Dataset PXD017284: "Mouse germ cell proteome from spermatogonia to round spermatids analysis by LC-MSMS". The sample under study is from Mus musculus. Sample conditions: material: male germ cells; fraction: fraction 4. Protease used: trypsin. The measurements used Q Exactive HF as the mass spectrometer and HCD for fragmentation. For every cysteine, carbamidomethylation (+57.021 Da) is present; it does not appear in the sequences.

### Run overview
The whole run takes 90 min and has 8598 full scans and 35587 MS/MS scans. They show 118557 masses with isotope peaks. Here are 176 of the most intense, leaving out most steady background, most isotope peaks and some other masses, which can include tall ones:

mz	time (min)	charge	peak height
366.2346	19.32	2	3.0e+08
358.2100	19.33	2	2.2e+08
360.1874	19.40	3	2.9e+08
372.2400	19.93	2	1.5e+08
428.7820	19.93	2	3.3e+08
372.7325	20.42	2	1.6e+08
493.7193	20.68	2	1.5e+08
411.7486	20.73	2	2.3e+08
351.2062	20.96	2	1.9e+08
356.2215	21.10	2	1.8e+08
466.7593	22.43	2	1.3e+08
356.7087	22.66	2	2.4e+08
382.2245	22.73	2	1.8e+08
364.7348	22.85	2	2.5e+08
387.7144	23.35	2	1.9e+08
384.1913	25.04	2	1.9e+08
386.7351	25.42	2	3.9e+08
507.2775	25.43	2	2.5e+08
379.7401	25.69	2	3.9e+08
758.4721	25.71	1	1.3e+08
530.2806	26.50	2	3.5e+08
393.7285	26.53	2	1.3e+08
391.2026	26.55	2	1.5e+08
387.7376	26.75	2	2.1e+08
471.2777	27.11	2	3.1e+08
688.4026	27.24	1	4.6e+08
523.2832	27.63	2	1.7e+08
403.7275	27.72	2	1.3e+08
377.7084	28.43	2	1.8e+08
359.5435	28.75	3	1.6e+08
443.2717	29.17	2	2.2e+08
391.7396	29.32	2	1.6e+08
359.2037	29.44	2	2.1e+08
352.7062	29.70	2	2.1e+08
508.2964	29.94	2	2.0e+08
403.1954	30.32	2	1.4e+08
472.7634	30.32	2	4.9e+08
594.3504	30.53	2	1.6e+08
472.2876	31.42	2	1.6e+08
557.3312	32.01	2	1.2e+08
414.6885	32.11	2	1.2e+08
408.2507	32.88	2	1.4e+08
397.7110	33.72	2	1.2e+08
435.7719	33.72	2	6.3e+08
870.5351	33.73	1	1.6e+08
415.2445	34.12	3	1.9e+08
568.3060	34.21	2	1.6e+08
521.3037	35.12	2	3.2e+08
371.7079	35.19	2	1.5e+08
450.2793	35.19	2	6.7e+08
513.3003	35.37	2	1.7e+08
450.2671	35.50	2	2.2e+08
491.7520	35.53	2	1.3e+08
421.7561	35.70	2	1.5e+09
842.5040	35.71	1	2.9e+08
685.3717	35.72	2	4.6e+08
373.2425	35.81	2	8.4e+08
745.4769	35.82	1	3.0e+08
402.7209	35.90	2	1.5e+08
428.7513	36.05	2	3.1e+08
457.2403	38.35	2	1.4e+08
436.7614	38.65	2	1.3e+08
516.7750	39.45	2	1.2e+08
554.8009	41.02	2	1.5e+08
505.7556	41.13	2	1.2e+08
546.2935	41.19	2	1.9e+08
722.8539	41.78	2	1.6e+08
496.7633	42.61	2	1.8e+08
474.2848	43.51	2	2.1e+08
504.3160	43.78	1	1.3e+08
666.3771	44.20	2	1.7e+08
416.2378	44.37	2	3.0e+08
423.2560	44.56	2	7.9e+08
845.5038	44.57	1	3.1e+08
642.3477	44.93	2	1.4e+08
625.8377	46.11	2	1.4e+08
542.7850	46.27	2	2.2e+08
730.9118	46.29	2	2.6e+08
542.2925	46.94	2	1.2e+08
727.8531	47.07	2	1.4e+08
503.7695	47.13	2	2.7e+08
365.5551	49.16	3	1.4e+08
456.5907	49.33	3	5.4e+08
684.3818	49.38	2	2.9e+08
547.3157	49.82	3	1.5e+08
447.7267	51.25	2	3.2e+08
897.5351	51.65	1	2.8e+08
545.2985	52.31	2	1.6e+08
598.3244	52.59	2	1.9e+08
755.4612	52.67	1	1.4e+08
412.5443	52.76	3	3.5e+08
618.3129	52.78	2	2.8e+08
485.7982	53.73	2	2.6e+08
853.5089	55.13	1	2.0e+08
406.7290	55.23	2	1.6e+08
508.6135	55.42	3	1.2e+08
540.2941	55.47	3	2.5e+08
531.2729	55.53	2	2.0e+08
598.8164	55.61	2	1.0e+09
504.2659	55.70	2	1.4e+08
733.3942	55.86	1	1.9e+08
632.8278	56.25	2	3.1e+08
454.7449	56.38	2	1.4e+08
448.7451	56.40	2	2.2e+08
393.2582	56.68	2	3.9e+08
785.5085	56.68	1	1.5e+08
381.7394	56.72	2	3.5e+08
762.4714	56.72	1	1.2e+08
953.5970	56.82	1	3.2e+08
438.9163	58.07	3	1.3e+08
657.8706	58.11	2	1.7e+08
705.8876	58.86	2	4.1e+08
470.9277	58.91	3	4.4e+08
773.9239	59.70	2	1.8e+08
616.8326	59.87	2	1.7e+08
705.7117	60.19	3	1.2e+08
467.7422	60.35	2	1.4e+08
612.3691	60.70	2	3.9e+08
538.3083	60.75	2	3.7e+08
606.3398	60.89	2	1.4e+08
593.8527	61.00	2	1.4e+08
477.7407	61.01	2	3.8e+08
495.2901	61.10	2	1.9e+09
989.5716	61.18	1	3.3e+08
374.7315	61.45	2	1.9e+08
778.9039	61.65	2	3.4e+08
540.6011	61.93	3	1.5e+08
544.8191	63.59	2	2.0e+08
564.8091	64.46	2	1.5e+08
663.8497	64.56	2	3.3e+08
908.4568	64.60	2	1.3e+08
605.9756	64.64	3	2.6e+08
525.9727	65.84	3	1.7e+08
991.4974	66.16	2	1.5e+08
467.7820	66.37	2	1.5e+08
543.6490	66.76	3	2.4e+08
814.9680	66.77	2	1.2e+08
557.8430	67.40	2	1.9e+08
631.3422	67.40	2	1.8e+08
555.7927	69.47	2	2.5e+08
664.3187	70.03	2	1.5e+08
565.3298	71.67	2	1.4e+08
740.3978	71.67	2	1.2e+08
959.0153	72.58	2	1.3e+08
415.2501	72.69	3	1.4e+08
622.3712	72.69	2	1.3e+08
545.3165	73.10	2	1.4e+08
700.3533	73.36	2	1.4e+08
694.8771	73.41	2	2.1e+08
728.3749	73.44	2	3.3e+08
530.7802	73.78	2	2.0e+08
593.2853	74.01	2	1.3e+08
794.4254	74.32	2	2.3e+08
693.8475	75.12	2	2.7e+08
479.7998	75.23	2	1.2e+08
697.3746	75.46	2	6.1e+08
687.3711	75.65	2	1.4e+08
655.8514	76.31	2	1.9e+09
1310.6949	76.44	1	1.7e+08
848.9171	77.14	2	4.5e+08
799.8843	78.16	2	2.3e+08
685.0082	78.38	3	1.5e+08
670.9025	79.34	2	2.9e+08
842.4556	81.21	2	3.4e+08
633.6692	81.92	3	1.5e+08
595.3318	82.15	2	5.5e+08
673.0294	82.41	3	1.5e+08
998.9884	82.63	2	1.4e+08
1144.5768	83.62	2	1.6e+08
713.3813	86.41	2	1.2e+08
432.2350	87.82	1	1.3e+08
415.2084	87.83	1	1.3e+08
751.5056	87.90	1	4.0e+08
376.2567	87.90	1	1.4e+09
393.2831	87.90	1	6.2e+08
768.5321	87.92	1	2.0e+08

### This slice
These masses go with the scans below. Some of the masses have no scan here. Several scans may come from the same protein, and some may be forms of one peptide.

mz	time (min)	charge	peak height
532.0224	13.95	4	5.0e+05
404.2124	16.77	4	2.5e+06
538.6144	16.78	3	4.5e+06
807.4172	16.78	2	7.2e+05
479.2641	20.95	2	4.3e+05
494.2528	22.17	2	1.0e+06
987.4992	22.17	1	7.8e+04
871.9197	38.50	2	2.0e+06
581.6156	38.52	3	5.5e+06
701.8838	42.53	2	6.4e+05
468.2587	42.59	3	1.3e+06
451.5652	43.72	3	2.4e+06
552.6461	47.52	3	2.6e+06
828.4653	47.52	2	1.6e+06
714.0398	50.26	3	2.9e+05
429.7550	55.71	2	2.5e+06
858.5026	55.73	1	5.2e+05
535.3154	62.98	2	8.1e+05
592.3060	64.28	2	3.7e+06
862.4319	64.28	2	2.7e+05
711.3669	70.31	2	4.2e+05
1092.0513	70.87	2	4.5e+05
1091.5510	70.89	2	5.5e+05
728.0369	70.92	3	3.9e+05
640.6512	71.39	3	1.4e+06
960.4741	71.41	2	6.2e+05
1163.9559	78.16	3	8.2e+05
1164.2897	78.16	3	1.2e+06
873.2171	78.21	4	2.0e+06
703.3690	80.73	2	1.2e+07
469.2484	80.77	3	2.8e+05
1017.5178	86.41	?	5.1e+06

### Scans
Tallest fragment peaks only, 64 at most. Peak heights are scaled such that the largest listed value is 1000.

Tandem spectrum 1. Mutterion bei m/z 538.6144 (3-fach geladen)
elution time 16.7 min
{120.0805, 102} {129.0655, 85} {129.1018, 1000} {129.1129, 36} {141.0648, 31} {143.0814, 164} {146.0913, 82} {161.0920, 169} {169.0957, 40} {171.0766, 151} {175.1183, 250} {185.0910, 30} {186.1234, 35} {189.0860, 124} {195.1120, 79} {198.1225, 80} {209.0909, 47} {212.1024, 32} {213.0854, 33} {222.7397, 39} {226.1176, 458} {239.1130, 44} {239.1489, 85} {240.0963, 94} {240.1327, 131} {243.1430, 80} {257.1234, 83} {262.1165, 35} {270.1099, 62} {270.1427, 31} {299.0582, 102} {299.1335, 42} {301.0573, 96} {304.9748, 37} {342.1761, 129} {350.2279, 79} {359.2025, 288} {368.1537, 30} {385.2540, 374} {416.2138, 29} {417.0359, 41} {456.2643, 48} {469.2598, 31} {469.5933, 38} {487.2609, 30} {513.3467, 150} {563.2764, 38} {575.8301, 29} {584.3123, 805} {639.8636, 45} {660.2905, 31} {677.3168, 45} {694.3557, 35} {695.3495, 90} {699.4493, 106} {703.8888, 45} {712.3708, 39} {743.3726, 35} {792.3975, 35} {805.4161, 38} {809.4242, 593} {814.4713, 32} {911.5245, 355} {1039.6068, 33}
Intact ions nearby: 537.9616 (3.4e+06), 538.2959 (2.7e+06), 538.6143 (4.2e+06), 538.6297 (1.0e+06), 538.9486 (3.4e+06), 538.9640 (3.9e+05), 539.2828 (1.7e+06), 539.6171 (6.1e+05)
Potential peptides: {"KGTEFNKPQPQPSR": "99%"}
Protein: DNA excision repair protein ERCC-6-like (Ercc6l, Q8BHK9)
Fragment ions: F immonium at 120.08; R immonium at 129.11; b2-NH3 at 169.10; y1 at 175.12; b2 at 186.12; b3-NH3 at 270.14; y3-NH3 at 342.18; y3 at 359.20; b4 at 416.21; y8²⁺ at 469.26; y4 at 487.26; b5 at 563.28; y5 at 584.31; b6-NH3 at 660.29; b6 at 677.32; y6-H2O at 694.36; y6-NH3 at 695.35; y6 at 712.37; y13²⁺ at 743.37; y7-NH3 at 792.40; b7 at 805.42; y7 at 809.42
Another precursor seems to contribute: STQQQKPDSVKPLR/3 at m/z 537.96, with b2 at 189.09; y3 at 385.25; y4 at 513.35; y6 at 699.45; y7 at 814.47; y8 at 911.52

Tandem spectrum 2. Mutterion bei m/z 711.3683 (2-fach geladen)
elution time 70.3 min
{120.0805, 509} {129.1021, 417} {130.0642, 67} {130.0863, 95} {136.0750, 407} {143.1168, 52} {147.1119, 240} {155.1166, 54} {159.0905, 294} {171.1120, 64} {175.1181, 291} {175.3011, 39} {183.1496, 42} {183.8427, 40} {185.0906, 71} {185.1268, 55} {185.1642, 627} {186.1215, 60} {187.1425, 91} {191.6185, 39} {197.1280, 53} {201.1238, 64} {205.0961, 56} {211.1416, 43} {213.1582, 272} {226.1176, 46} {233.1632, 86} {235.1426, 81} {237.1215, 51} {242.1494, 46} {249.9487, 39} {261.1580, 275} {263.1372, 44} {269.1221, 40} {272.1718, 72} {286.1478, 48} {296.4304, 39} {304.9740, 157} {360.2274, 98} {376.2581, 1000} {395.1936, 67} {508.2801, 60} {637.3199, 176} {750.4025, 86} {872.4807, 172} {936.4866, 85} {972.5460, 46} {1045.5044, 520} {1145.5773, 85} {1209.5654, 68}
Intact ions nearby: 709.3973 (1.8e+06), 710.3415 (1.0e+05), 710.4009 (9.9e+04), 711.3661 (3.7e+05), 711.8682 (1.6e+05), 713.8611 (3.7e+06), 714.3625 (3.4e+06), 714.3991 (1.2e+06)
Potential peptides: {"LVDSAWLEIM(ox)TK": "99%"}
Protein: Tyrosine-protein kinase BAZ1B (Baz1b, Q9Z277)
Fragment ions: y1-H2O at 129.10; y1-NH3 at 130.09; y1 at 147.11; W immonium at 159.09; a2 at 185.16; b2 at 213.16; y3 at 395.19; y4 at 508.28; y5 at 637.32; y6 at 750.40; y7-CH4SO at 872.48; y7 at 936.49; y10-CH4SO at 1145.58; y10 at 1209.57

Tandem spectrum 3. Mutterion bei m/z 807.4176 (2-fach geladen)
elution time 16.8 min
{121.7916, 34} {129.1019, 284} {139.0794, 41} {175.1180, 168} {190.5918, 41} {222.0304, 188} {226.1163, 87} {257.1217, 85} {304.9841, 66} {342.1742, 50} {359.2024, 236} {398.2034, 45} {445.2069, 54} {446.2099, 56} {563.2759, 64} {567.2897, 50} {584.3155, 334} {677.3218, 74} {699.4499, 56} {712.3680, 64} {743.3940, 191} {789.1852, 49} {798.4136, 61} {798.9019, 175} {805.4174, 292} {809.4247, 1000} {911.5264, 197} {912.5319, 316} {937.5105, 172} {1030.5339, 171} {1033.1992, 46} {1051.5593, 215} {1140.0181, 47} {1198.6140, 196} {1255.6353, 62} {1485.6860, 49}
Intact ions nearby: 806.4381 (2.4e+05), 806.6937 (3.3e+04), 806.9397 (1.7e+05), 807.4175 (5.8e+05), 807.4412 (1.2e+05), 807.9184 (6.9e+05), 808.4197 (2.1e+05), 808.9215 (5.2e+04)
The same neutral mass as scan 1, at another charge and at about the same time. Recurring here: scan 1's b5, b6, b7, y1, y3, y5, y6 and y7.
Potential peptides: {"KGTEFNKPQPQPSR": "99%"}
Protein: DNA excision repair protein ERCC-6-like (Ercc6l, Q8BHK9)
Fragment ions: y1 at 175.12; int. PQ at 226.12; y3-NH3 at 342.17; y3 at 359.20; b4-H2O at 398.20; b5 at 563.28; y5-NH3 at 567.29; y5 at 584.32; b6 at 677.32; y6 at 712.37; parent-H2O²⁺ at 798.41; parent-NH3²⁺ at 798.90; b7 at 805.42; y7 at 809.42; y8 at 937.51; b9 at 1030.53; y9 at 1051.56; y10 at 1198.61; b11 at 1255.64

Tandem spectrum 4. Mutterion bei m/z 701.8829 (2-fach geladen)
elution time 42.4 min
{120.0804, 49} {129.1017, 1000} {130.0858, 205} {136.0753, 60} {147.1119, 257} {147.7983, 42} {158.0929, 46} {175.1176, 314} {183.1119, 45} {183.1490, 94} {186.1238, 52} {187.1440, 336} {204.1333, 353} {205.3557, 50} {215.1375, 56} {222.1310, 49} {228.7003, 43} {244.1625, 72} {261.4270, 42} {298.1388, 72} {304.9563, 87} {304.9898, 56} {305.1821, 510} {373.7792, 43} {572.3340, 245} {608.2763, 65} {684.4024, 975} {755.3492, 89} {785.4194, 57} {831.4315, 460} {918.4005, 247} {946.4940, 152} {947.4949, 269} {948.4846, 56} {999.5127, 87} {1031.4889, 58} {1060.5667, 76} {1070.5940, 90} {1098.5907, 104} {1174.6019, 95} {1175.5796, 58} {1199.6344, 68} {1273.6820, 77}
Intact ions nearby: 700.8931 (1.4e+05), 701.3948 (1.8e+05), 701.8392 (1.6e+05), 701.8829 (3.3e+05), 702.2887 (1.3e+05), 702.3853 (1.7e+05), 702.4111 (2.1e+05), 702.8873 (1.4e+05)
Potential peptides: {"TITFRPDPAVTGK": "99%"}
Protein: Proline and serine-rich protein 2 (Proser2, Q8C5R2)
Fragment ions: F immonium at 120.08; y1-H2O at 129.10; y1-NH3 at 130.09; y1 at 147.11; y2-H2O at 186.12; a2 at 187.14; y2 at 204.13; b2 at 215.14; y3 at 305.18; y6 at 572.33; b7 at 831.43; b9 at 999.51; a10 at 1070.59; b10 at 1098.59; b11 at 1199.63

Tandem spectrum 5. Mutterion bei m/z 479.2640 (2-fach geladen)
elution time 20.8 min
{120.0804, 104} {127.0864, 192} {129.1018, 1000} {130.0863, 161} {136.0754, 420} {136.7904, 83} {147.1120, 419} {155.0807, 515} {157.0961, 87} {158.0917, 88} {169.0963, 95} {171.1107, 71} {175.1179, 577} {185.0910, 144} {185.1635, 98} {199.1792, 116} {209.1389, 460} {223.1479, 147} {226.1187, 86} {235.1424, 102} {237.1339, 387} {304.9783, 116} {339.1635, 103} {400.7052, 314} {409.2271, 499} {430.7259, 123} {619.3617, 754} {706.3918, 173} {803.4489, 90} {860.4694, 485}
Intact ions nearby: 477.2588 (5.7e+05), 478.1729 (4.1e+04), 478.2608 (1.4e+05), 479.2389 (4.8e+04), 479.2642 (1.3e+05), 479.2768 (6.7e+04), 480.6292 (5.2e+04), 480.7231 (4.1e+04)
Potential peptides: {"PGPSPLPHR": "99%"}
Protein: U1 small nuclear ribonucleoprotein 70 kDa (Snrnp70, Q62376)
Fragment ions: a2 at 127.09; b2 at 155.08; int. PS-CO at 157.10; y1-NH3 at 158.09; y1 at 175.12; int. PS at 185.09; b4 at 339.16; y3 at 409.23; y5 at 619.36; y6 at 706.39; y7 at 803.45; y8 at 860.47

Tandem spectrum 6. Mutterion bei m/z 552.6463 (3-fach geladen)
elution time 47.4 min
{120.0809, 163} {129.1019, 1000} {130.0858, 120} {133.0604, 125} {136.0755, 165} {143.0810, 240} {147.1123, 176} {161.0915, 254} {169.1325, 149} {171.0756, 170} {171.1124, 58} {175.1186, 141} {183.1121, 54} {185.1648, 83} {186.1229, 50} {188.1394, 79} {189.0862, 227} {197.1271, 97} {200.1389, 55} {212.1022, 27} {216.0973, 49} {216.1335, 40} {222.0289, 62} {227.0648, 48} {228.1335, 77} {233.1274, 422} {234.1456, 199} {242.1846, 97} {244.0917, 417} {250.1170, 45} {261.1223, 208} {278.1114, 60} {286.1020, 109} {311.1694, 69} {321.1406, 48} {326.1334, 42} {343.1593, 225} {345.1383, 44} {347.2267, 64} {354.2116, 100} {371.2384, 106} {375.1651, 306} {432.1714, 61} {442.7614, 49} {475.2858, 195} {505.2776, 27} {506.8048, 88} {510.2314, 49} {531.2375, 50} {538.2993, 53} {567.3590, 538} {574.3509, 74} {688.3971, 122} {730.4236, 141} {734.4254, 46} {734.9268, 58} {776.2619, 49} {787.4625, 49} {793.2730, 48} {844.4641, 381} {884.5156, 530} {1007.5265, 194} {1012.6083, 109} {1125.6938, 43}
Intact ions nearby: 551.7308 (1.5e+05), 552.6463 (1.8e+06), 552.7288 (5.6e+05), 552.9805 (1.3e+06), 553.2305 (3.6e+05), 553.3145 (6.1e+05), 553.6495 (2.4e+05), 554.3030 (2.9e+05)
Potential peptides: {"STDQVIKPVNVGALSK": "99%"}
Protein: Protein-tyrosine sulfotransferase 1 (Tpst1, O70281)
Fragment ions: y1-H2O at 129.10; y1-NH3 at 130.09; y1 at 147.11; a2 at 161.09; b2-H2O at 171.08; b2 at 189.09; y2-H2O at 216.13; int. VGA at 228.13; y2 at 234.15; b3-H2O at 286.10; int. PVN at 311.17; int. DQV at 343.16; int. TDQ at 345.14; y3 at 347.23; b4 at 432.17; y9²⁺ at 442.76; y5 at 475.29; y10²⁺ at 506.80; b5 at 531.24; int. PVNVGA at 538.30; y6 at 574.35; y7 at 688.40; y14²⁺ at 734.43; y14²⁺ 13C at 734.93; y8 at 787.46; y9 at 884.52; y10 at 1012.61; y11 at 1125.69

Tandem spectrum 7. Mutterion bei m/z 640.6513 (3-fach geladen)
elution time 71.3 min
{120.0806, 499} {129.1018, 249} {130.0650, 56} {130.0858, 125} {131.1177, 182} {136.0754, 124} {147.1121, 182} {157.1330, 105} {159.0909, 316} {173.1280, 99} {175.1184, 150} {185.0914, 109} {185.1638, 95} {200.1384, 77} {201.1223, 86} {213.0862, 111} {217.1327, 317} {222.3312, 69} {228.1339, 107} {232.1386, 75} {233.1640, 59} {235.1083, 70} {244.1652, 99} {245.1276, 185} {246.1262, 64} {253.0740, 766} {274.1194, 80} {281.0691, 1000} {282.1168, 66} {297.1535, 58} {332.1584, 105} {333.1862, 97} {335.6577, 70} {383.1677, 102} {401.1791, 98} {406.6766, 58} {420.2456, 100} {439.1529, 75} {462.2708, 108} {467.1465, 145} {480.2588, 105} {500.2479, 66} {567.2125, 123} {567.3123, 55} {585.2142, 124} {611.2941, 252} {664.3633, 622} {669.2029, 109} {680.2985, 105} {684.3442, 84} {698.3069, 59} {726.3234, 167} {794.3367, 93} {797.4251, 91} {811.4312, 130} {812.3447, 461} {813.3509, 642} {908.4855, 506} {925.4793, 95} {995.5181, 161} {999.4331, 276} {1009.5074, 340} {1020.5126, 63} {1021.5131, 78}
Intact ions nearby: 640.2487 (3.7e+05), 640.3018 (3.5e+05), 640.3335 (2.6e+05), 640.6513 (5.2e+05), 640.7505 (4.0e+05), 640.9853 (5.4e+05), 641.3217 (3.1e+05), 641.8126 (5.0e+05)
Potential peptides: {"GSHTN(deam)SINISPFPFSSVK": "95%"}
Protein: DNA excision repair protein ERCC-6-like (Ercc6l, Q8BHK9)
Fragment ions: F immonium at 120.08; y1-H2O at 129.10; y1-NH3 at 130.09; y1 at 147.11; b3 at 282.12; int. SPF at 332.16; b4 at 383.17; b8²⁺ at 406.68; y4 at 420.25; b6-H2O at 567.21; y5 at 567.31; y6 at 664.36; b7-H2O at 680.30; b7 at 698.31; b8-H2O at 794.34; y7 at 811.43; b8 at 812.34; y8 at 908.49; y9 at 995.52

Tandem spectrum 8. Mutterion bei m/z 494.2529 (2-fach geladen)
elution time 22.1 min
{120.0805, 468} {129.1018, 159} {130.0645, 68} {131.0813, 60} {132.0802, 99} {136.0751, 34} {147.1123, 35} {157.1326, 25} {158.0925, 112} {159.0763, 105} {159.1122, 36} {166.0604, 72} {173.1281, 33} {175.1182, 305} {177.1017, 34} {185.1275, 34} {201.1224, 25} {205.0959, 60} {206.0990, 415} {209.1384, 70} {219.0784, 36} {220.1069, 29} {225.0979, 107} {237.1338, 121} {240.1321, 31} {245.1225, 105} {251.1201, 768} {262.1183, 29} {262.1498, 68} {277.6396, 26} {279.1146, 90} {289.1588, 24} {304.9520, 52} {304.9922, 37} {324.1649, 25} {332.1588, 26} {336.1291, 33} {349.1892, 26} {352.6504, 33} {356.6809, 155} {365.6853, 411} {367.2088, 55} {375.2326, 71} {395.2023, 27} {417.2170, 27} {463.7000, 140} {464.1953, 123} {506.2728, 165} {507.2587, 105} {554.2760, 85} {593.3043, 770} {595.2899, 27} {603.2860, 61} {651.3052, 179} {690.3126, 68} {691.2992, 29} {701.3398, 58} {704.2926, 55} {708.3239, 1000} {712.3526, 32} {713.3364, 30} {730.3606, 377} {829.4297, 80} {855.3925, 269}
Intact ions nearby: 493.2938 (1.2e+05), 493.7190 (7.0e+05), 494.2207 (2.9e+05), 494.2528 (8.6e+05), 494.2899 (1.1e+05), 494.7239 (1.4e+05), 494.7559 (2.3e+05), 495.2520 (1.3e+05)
Potential peptides: {"ASVHSMISR": "99%"}
Protein: Protein-tyrosine sulfotransferase 1 (Tpst1, O70281)
Fragment ions: a2 at 131.08; y1-NH3 at 158.09; b2 at 159.08; y1 at 175.12; b3-H2O at 240.13; y2-NH3 at 245.12; y2 at 262.15; int. SVH at 324.16; y6-H2O²⁺ at 356.68; y6²⁺ at 365.69; a4 at 367.21; y3 at 375.23; b4 at 395.20; y4 at 506.27; y5 at 593.30; y6-H2O at 712.35; y6-NH3 at 713.34; y6 at 730.36; y7 at 829.43
Another precursor seems to contribute: SSLFHQGGR/2 at m/z 494.75, with y3 at 289.16; y4 at 417.22; y5 at 554.28; y6 at 701.34

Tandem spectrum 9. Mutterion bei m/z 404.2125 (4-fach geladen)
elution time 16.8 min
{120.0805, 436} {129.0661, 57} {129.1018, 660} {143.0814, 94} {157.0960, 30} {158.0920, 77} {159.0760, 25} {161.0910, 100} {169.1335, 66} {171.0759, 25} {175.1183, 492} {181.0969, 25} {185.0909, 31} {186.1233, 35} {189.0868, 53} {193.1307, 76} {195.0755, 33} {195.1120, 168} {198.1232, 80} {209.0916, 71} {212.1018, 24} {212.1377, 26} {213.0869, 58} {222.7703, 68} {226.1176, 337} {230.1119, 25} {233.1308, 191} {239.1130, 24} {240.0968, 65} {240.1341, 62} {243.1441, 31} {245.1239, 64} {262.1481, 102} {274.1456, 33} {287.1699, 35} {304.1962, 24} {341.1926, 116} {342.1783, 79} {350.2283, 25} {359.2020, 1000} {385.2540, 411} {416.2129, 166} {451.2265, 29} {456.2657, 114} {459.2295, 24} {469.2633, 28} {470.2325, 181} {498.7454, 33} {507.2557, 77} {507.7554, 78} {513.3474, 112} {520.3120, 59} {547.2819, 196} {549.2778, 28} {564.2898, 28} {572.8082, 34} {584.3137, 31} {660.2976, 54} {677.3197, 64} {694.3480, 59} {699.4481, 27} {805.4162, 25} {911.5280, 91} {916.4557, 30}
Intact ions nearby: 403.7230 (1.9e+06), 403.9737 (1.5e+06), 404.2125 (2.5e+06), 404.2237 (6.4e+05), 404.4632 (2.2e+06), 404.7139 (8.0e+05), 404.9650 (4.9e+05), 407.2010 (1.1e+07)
The same neutral mass as scan 3, at another charge and at about the same time. Recurring here: that scan's b6, b7, y1, y3 and y5.
Potential peptides: {"KGTEFNKPQPQPSR": "99%"}
Protein: DNA excision repair protein ERCC-6-like (Ercc6l, Q8BHK9)
Fragment ions: F immonium at 120.08; int. PS-CO at 157.10; y1-NH3 at 158.09; int. GT at 159.08; y1 at 175.12; int. PS at 185.09; b2 at 186.12; int. PQ-CO at 198.12; int. PQ at 226.12; int. NK at 243.14; y2-NH3 at 245.12; y2 at 262.15; b3 at 287.17; y3-H2O at 341.19; y3-NH3 at 342.18; y3 at 359.20; b4 at 416.21; int. PQPQ at 451.23; y8²⁺ at 469.26; y4-NH3 at 470.23; b9-NH3²⁺ at 507.26; b9-NH3²⁺ 13C at 507.76; b10²⁺ at 564.29; y5 at 584.31; b6-NH3 at 660.30; b6 at 677.32; b7 at 805.42
Another precursor seems to contribute: STQQQKPDSVKPLR/4 at m/z 403.72, with b2 at 189.09; y3 at 385.25; y4 at 513.35; y6 at 699.45; y8 at 911.53

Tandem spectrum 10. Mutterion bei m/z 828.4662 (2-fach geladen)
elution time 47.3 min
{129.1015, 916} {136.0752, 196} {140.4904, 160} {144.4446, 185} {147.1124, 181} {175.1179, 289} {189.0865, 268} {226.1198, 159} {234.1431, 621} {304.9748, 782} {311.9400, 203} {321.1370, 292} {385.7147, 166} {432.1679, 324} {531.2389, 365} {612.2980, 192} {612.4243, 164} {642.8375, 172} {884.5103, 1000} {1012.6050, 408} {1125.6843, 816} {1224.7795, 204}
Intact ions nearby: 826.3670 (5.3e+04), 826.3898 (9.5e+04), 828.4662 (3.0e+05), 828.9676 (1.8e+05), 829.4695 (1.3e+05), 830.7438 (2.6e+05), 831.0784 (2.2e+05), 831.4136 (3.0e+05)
Same neutral mass as scan 6, in a different charge state and at about the same time. The peaks in common include scan 6's b2, b4, b5, y1, y2, y9, y10 and y11.
Potential peptides: {"STDQVIKPVNVGALSK": "90%"}
Protein: Protein-tyrosine sulfotransferase 1 (Tpst1, O70281)
Fragment ions: y1-H2O at 129.10; y1 at 147.11; b2 at 189.09; y2 at 234.14; y8-NH3²⁺ at 385.71; b4 at 432.17; b5 at 531.24; y9 at 884.51; y10 at 1012.61; y11 at 1125.68; y12 at 1224.78

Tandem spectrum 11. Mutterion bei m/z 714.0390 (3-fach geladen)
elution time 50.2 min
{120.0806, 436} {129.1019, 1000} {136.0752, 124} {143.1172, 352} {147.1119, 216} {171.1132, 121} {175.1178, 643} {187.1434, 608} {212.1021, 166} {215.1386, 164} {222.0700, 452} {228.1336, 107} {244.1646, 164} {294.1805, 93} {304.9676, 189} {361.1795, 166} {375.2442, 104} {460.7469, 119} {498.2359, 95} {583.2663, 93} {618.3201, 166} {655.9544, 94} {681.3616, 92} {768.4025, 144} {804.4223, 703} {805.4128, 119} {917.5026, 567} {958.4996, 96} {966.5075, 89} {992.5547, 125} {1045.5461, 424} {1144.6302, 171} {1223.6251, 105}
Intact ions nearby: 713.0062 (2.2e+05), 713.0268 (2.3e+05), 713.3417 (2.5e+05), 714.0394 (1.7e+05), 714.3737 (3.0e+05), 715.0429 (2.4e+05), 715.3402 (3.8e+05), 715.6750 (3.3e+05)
Potential peptides: {"KGNKEPNPMVQLSVQDVTR": "90%"}
Protein: Extended synaptotagmin-1 (Esyt1, Q3U7R1)
Fragment ions: y1 at 175.12; y5 at 618.32; b7 at 768.40; y7 at 804.42; y8 at 917.50; y9 at 1045.55; y10 at 1144.63; b11 at 1223.63

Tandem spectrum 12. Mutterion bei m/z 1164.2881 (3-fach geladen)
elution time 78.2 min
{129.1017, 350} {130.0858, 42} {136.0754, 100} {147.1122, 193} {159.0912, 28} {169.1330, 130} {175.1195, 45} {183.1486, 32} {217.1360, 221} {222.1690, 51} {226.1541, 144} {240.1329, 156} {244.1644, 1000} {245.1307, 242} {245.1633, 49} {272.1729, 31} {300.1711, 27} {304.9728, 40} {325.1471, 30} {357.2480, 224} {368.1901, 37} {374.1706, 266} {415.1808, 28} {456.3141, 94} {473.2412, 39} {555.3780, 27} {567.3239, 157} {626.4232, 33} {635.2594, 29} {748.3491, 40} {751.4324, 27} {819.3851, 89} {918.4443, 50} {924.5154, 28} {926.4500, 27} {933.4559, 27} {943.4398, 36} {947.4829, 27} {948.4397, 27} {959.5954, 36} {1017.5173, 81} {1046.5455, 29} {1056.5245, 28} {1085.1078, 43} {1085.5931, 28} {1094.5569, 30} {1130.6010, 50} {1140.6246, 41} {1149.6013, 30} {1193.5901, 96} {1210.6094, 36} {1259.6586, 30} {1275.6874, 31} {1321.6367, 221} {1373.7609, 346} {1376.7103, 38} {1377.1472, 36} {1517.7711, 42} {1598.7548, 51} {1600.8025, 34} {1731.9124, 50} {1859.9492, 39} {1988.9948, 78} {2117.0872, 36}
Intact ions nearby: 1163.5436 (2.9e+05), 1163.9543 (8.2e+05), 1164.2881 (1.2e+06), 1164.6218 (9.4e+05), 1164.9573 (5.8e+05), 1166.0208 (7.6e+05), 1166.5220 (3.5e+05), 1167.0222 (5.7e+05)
Potential peptides: {"LMEVNENILHQPSLLQEKPSTEGYIAVVLPK picked at isotope +1": "99%"}
Protein: Protein Abitram (Abitram, Q80ZQ9)
Fragment ions: y1-H2O at 129.10; y1-NH3 at 130.09; Y immonium at 136.08; y1 at 147.11; a2 at 217.14; y2-H2O at 226.15; y2 at 244.16; b2 at 245.13; y3 at 357.25; b3 at 374.17; int. PSTE at 415.18; y4 at 456.31; b4 at 473.24; y5 at 555.38; y6 at 626.42; int. PSTEGY at 635.26; y14²⁺ at 751.43; b8 at 943.44; y9 at 959.60; b9 at 1056.52; y20²⁺ at 1085.11; y21-NH3²⁺ at 1140.62; b10 at 1193.59; b11 at 1321.64; y13 at 1373.76; b27²⁺ at 1517.77; b14-H2O at 1600.80; b15 at 1731.91; b16 at 1859.95; b17 at 1988.99; b18 at 2117.09

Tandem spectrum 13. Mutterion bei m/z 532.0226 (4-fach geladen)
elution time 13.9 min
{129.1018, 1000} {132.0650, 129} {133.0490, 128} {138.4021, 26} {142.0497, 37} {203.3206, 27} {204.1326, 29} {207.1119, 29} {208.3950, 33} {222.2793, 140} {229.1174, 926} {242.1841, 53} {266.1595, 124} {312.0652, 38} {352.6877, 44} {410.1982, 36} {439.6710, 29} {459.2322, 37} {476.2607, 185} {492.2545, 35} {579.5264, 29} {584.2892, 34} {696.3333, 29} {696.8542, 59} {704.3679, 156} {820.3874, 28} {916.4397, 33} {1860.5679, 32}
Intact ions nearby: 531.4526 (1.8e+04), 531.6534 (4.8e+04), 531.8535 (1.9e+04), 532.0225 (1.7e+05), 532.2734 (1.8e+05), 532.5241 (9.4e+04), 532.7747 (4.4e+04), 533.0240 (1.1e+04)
Potential peptides: {"KLADFEKTAMELSSQLEGK": "60%"}
Protein: Zinc finger protein 956 (Zfp956, Q3UZY6), if the peptide is right
Fragment ions: y1-H2O at 129.10; y2 at 204.13; b2 at 242.18; b6²⁺ at 352.69; b6 at 704.37

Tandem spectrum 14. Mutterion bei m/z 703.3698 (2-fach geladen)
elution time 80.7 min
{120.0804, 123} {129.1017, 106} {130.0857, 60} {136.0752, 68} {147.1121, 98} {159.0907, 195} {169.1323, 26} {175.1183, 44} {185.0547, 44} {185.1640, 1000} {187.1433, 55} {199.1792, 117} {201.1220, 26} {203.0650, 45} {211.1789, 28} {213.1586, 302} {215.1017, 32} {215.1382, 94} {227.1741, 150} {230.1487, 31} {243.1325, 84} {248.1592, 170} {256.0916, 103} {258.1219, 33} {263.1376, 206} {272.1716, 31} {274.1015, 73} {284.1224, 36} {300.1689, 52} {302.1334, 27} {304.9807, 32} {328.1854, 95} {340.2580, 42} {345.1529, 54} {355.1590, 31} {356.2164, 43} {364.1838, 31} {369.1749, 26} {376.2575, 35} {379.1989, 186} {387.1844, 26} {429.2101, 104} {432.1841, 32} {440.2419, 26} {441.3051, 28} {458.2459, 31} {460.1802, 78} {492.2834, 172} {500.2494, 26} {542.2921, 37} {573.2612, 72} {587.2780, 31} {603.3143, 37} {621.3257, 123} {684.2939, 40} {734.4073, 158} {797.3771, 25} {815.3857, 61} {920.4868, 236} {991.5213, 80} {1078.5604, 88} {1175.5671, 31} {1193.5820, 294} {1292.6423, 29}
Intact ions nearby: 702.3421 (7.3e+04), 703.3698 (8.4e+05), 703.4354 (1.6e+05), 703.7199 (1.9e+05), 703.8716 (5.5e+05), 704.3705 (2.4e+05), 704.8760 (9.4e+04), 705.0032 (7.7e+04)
Relative to scan 2, the neutral mass is about 16.00 Da lighter. The peaks in common include scan 2's b2 and y1. Shifted by that mass: that scan's y3 to 379.20, y4 to 492.28, y5 to 621.33, y6 to 734.41, y7 to 920.49.
Potential peptides: {"LVDSAWLEIMTK": "99%"}
Protein: Tyrosine-protein kinase BAZ1B (Baz1b, Q9Z277)
Fragment ions: y1-H2O at 129.10; y1-NH3 at 130.09; y1 at 147.11; W immonium at 159.09; int. DS-H2O at 185.05; a2 at 185.16; int. DS at 203.07; b2 at 213.16; int. VD at 215.10; int. LE-CO at 215.14; y2-H2O at 230.15; int. LE at 243.13; y2 at 248.16; int. DSA-H2O at 256.09; int. AW at 258.12; int. DSA at 274.10; int. VDS-H2O at 284.12; int. WL at 300.17; int. VDS at 302.13; b3 at 328.19; int. SAW at 345.15; int. LEI at 356.22; y3 at 379.20; int. WLE at 429.21; int. DSAW at 460.18; y4 at 492.28; int. AWLE at 500.25; int. WLEI at 542.29; y5-H2O at 603.31; y5 at 621.33; y6 at 734.41; y7 at 920.49; y8 at 991.52; y9 at 1078.56; y10-H2O at 1175.57; y10 at 1193.58; y11 at 1292.64

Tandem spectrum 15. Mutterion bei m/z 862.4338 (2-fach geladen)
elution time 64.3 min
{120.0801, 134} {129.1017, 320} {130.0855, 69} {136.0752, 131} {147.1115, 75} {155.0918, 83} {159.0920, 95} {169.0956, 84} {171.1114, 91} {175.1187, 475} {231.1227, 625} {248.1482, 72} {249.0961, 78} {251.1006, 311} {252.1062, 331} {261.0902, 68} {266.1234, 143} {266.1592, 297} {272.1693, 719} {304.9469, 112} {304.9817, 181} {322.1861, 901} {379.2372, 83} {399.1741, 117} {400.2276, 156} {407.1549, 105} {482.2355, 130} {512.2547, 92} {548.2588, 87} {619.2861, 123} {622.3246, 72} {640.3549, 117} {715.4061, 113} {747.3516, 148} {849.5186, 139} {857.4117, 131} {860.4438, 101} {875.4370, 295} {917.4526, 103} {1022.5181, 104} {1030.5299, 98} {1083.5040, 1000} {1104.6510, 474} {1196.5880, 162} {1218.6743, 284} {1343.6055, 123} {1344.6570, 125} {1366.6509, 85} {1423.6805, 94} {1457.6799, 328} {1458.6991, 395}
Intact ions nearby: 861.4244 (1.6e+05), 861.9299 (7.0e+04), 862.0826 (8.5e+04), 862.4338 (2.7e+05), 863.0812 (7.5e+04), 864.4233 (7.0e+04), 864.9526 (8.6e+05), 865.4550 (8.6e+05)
Potential peptides: {"KHNFLPEAFTTDFR picked at isotope +1": "85%"}
Protein: ER degradation-enhancing alpha-mannosidase-like protein 3 (Edem3, Q2HXL6)
Fragment ions: F immonium at 120.08; y1 at 175.12; b2-H2O at 248.15; b2 at 266.16; y2 at 322.19; int. HNF at 399.17; b5 at 640.35; y7 at 857.41; y9 at 1083.50; y10 at 1196.59

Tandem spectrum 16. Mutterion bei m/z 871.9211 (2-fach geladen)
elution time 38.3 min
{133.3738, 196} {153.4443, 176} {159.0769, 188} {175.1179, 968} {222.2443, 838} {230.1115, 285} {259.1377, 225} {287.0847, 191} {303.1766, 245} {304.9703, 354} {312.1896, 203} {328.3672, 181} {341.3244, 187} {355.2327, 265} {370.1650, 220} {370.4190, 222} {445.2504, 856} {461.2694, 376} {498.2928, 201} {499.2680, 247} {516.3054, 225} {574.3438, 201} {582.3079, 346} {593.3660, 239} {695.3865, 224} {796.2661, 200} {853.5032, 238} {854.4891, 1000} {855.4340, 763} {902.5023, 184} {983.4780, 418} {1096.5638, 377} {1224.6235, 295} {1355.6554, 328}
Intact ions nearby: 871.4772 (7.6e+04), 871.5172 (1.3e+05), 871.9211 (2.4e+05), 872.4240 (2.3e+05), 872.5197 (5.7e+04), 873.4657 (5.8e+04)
Potential peptides: {"SATQMQLQCLHAAQR": "99%"}
Protein: DNA excision repair protein ERCC-6-like (Ercc6l, Q8BHK9)
Fragment ions: b2 at 159.08; y1 at 175.12; int. TQ at 230.11; y2 at 303.18; b4-H2O at 370.17; y4 at 445.25; y5 at 582.31; y6 at 695.39; y7 at 855.43; y8 at 983.48; y9 at 1096.56; y10 at 1224.62; y11 at 1355.66

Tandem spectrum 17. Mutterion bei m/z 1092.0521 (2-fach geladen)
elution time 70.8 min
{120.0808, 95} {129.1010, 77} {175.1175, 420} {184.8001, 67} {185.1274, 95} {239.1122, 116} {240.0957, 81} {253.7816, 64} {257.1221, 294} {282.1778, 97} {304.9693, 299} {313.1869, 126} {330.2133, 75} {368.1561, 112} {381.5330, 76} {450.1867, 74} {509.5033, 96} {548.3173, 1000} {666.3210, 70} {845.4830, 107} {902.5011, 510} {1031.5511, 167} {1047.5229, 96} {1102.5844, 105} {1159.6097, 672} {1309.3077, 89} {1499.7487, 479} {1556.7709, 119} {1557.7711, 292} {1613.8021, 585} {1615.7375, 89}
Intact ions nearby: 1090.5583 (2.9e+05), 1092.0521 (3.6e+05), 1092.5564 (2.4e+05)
Potential peptides: {"LAQQQGGPGWGAEGPSLPLYR picked at isotope +1": "99%"}
Protein: BLOC-2 complex member HPS6 (Hps6, Q8BLY7)
Fragment ions: y1 at 175.12; b2 at 185.13; int. QQ at 257.12; b3 at 313.19; y4 at 548.32; b7-NH3 at 666.32; y7 at 845.48; y8 at 902.50; y9 at 1031.55; y10 at 1102.58; y11 at 1159.61; y14 at 1499.75; y15 at 1556.77; y15 13C at 1557.77; y16 at 1613.80

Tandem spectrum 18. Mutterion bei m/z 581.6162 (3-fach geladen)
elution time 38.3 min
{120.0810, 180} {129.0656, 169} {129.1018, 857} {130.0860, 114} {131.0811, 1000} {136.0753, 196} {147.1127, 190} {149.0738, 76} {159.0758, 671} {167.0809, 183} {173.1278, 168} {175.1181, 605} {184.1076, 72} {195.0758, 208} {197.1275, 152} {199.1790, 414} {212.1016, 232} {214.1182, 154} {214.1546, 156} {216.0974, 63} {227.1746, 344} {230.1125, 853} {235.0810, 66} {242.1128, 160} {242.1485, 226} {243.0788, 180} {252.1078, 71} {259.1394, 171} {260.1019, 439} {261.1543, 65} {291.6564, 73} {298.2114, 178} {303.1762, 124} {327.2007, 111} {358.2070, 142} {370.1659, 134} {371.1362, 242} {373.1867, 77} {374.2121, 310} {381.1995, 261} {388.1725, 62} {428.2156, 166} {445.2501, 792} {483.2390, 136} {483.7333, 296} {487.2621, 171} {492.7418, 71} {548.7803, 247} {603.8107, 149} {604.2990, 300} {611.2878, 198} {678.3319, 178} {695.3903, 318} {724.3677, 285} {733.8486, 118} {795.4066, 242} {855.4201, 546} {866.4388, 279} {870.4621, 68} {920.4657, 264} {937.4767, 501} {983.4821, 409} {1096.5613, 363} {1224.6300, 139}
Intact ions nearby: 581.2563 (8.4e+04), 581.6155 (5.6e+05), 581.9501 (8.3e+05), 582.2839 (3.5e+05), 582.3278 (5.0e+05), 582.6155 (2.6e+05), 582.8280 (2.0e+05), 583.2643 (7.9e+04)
The same neutral mass as scan 16, at another charge and at about the same time. Recurring here: scan 16's y1, y2, y4, y6, y7, y8, y9 and y10.
Potential peptides: {"SATQMQLQCLHAAQR": "99%"}
Protein: DNA excision repair protein ERCC-6-like (Ercc6l, Q8BHK9)
Fragment ions: a2 at 131.08; b2 at 159.08; y1 at 175.12; int. TQ-H2O at 212.10; int. QL-CO at 214.15; int. TQ at 230.11; b3-H2O at 242.11; int. QL at 242.15; y5²⁺ at 291.66; y2 at 303.18; b4-H2O at 370.17; int. MQL at 373.19; y3 at 374.21; y7²⁺ at 428.22; y4 at 445.25; y8-NH3²⁺ at 483.73; y9²⁺ at 548.78; y10-NH3²⁺ at 604.30; y11²⁺ at 678.33; y6 at 695.39; y12-NH3²⁺ at 733.85; y7 at 855.42; y8 at 983.48; y9 at 1096.56; y10 at 1224.63

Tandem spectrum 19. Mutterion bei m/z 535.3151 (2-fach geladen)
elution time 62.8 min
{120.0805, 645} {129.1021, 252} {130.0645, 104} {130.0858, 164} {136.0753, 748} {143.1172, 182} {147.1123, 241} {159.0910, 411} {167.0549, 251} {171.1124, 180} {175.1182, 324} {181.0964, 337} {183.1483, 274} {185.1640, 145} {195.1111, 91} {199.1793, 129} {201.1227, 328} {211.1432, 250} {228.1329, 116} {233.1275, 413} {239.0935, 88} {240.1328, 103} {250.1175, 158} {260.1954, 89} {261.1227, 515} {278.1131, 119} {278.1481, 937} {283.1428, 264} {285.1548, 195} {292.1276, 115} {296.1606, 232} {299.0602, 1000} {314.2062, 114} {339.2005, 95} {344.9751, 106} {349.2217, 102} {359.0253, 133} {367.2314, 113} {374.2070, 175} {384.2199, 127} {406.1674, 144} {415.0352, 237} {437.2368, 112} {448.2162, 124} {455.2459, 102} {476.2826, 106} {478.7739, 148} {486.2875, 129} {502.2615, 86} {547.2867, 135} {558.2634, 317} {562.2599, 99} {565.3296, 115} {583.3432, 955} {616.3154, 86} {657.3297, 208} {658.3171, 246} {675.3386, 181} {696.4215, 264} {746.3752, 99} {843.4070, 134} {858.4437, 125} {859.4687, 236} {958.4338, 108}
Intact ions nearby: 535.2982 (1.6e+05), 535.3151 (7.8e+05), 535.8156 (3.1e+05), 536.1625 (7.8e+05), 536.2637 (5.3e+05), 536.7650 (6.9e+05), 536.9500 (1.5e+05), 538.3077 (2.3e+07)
Potential peptides: {"IPYLPPLEK": "98%"}
Protein: U1 small nuclear ribonucleoprotein 70 kDa (Snrnp70, Q62376)
Fragment ions: y1-H2O at 129.10; y1-NH3 at 130.09; Y immonium at 136.08; y1 at 147.11; a2 at 183.15; b2 at 211.14; b3 at 374.21; int. PPLE at 437.24; y8²⁺ at 478.77; y4 at 486.29; y5-H2O at 565.33; y5 at 583.34; y6 at 696.42

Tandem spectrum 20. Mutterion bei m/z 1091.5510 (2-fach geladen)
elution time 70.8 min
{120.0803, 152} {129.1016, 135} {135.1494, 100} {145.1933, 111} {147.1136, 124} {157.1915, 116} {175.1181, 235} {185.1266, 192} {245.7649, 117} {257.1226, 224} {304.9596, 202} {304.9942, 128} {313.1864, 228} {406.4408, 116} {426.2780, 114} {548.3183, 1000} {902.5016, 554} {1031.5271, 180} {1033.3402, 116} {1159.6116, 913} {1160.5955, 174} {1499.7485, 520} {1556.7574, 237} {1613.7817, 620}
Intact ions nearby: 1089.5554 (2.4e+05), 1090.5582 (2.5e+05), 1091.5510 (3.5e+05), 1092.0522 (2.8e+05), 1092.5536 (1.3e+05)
Potential peptides: {"LAQQQGGPGWGAEGPSLPLYR": "90%"}
Protein: BLOC-2 complex member HPS6 (Hps6, Q8BLY7)
Fragment ions: y1 at 175.12; b2 at 185.13; int. QQ at 257.12; b3 at 313.19; y4 at 548.32; y8 at 902.50; y9 at 1031.53; y11 at 1159.61; y14 at 1499.75; y15 at 1556.76; y16 at 1613.78

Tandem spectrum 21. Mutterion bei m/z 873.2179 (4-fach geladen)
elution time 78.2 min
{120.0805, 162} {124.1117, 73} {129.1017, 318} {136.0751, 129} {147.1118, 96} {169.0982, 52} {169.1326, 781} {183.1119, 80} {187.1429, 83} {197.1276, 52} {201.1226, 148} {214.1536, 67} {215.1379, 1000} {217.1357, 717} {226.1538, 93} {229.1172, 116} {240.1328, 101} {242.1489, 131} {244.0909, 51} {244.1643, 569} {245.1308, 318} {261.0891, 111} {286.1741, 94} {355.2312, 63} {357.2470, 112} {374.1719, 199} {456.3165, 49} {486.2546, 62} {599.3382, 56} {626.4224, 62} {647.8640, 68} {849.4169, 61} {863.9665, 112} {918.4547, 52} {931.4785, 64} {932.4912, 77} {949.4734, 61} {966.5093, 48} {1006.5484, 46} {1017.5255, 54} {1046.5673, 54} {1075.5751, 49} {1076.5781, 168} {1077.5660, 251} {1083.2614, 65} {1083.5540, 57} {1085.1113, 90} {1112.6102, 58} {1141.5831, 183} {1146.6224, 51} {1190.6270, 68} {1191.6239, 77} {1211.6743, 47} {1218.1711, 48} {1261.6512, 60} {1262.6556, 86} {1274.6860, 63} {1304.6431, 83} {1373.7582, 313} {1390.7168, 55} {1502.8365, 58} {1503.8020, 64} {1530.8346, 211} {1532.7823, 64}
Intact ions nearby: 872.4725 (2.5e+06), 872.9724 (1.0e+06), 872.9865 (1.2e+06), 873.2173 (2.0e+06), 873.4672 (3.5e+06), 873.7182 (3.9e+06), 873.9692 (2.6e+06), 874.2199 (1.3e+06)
Potential peptides: {"LMEVNENILHQPSLLQEKPSTEGYIAVVLPK": "90%"}
Protein: Protein Abitram (Abitram, Q80ZQ9)
Fragment ions: y1-H2O at 129.10; Y immonium at 136.08; y1 at 147.11; a2 at 217.14; y2-H2O at 226.15; y2 at 244.16; b2 at 245.13; int. LLQ at 355.23; y3 at 357.25; b3 at 374.17; y4 at 456.32; y6 at 626.42; y27³⁺ at 1006.55; y20²⁺ at 1085.11; y13 at 1373.76

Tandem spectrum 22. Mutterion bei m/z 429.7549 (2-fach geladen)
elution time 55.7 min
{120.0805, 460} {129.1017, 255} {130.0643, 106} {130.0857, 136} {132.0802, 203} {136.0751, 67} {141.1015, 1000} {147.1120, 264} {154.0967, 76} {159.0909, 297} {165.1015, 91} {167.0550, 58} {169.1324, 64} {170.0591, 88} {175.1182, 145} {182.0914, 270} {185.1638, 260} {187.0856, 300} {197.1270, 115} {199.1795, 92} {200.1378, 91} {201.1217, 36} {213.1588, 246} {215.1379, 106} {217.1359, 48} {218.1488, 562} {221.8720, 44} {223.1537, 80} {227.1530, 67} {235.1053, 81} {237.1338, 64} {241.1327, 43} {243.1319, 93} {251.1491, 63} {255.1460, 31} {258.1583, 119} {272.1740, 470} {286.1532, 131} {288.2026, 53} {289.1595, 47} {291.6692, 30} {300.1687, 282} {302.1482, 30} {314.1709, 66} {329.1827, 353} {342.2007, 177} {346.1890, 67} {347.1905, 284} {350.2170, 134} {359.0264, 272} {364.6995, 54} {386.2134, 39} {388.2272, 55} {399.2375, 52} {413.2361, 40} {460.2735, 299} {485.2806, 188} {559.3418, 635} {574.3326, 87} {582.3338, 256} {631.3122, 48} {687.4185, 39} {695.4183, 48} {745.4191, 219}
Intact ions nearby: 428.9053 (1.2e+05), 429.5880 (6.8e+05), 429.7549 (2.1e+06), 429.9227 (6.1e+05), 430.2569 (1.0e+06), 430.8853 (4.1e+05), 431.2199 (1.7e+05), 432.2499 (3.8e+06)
Potential peptides: {"LWVIEAK": "99%"}
Protein: Disabled homolog 2-interacting protein (Dab2ip, Q3UHC7)
Fragment ions: y1-H2O at 129.10; y1-NH3 at 130.09; y1 at 147.11; W immonium at 159.09; y2-H2O at 200.14; y2-NH3 at 201.12; y2 at 218.15; a2 at 272.17; b2 at 300.17; int. IEA at 314.17; y3-H2O at 329.18; int. VIE at 342.20; y3 at 347.19; y6-NH3²⁺ at 364.70; b3 at 399.24; int. VIEA at 413.24; y4 at 460.27; y5 at 559.34; y6 at 745.42

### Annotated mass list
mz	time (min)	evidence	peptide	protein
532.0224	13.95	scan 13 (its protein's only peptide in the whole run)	KLADFEKTAMELSSQLEGK (uncertain)	Zfp956, if the peptide is right (rests on one peptide)
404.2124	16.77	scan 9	KGTEFNKPQPQPSR	Ercc6l
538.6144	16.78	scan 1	KGTEFNKPQPQPSR	Ercc6l
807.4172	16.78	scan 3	KGTEFNKPQPQPSR	Ercc6l
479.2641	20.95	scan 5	PGPSPLPHR	Snrnp70
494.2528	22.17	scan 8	ASVHSMISR	Tpst1
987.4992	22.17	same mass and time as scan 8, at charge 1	ASVHSMISR	Tpst1
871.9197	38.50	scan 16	SATQMQLQCLHAAQR	Ercc6l
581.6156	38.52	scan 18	SATQMQLQCLHAAQR	Ercc6l
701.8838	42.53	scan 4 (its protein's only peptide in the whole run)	TITFRPDPAVTGK	Proser2 (rests on one peptide)
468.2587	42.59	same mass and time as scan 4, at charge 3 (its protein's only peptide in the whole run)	TITFRPDPAVTGK	Proser2 (rests on one peptide)
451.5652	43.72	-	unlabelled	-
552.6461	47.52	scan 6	STDQVIKPVNVGALSK	Tpst1
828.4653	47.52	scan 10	STDQVIKPVNVGALSK	Tpst1
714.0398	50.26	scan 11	KGNKEPNPMVQLSVQDVTR	Esyt1
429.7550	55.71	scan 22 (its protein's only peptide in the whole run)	LWVIEAK	Dab2ip (rests on one peptide)
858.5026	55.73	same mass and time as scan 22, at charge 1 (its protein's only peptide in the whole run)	LWVIEAK	Dab2ip (rests on one peptide)
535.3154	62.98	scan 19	IPYLPPLEK	Snrnp70
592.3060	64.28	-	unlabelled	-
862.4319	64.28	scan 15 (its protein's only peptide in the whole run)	KHNFLPEAFTTDFR picked at isotope +1	Edem3 (rests on one peptide)
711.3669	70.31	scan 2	LVDSAWLEIM(ox)TK	Baz1b
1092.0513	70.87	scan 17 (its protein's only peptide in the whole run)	LAQQQGGPGWGAEGPSLPLYR picked at isotope +1	Hps6 (rests on one peptide)
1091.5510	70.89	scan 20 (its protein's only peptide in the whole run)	LAQQQGGPGWGAEGPSLPLYR	Hps6 (rests on one peptide)
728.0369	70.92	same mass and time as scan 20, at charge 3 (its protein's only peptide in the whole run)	LAQQQGGPGWGAEGPSLPLYR	Hps6 (rests on one peptide)
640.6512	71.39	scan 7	GSHTN(deam)SINISPFPFSSVK	Ercc6l
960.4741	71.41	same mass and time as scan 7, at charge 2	GSHTN(deam)SINISPFPFSSVK	Ercc6l
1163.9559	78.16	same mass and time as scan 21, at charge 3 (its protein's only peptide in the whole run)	LMEVNENILHQPSLLQEKPSTEGYIAVVLPK	Abitram (rests on one peptide)
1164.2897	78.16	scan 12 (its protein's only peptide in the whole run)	LMEVNENILHQPSLLQEKPSTEGYIAVVLPK picked at isotope +1	Abitram (rests on one peptide)
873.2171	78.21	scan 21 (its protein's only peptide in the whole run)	LMEVNENILHQPSLLQEKPSTEGYIAVVLPK	Abitram (rests on one peptide)
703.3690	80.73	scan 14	LVDSAWLEIMTK	Baz1b
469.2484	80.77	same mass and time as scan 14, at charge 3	LVDSAWLEIMTK	Baz1b
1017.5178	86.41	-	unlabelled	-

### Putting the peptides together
- Scans 1, 3, 7, 9, 16 and 18: 3 peptides of DNA excision repair protein ERCC-6-like (Ercc6l, Q8BHK9). These scans cover residues 639-653, 743-756 and 1034-1051 of its 1240 residues.
- Scans 5 and 19: 2 peptides of U1 small nuclear ribonucleoprotein 70 kDa (Snrnp70, Q62376). These scans cover residues 19-27 and 223-231 of its 448 residues.
- Scans 6, 8 and 10: 2 peptides of Protein-tyrosine sulfotransferase 1 (Tpst1, O70281). These scans cover residues 188-196 and 286-301 of its 370 residues.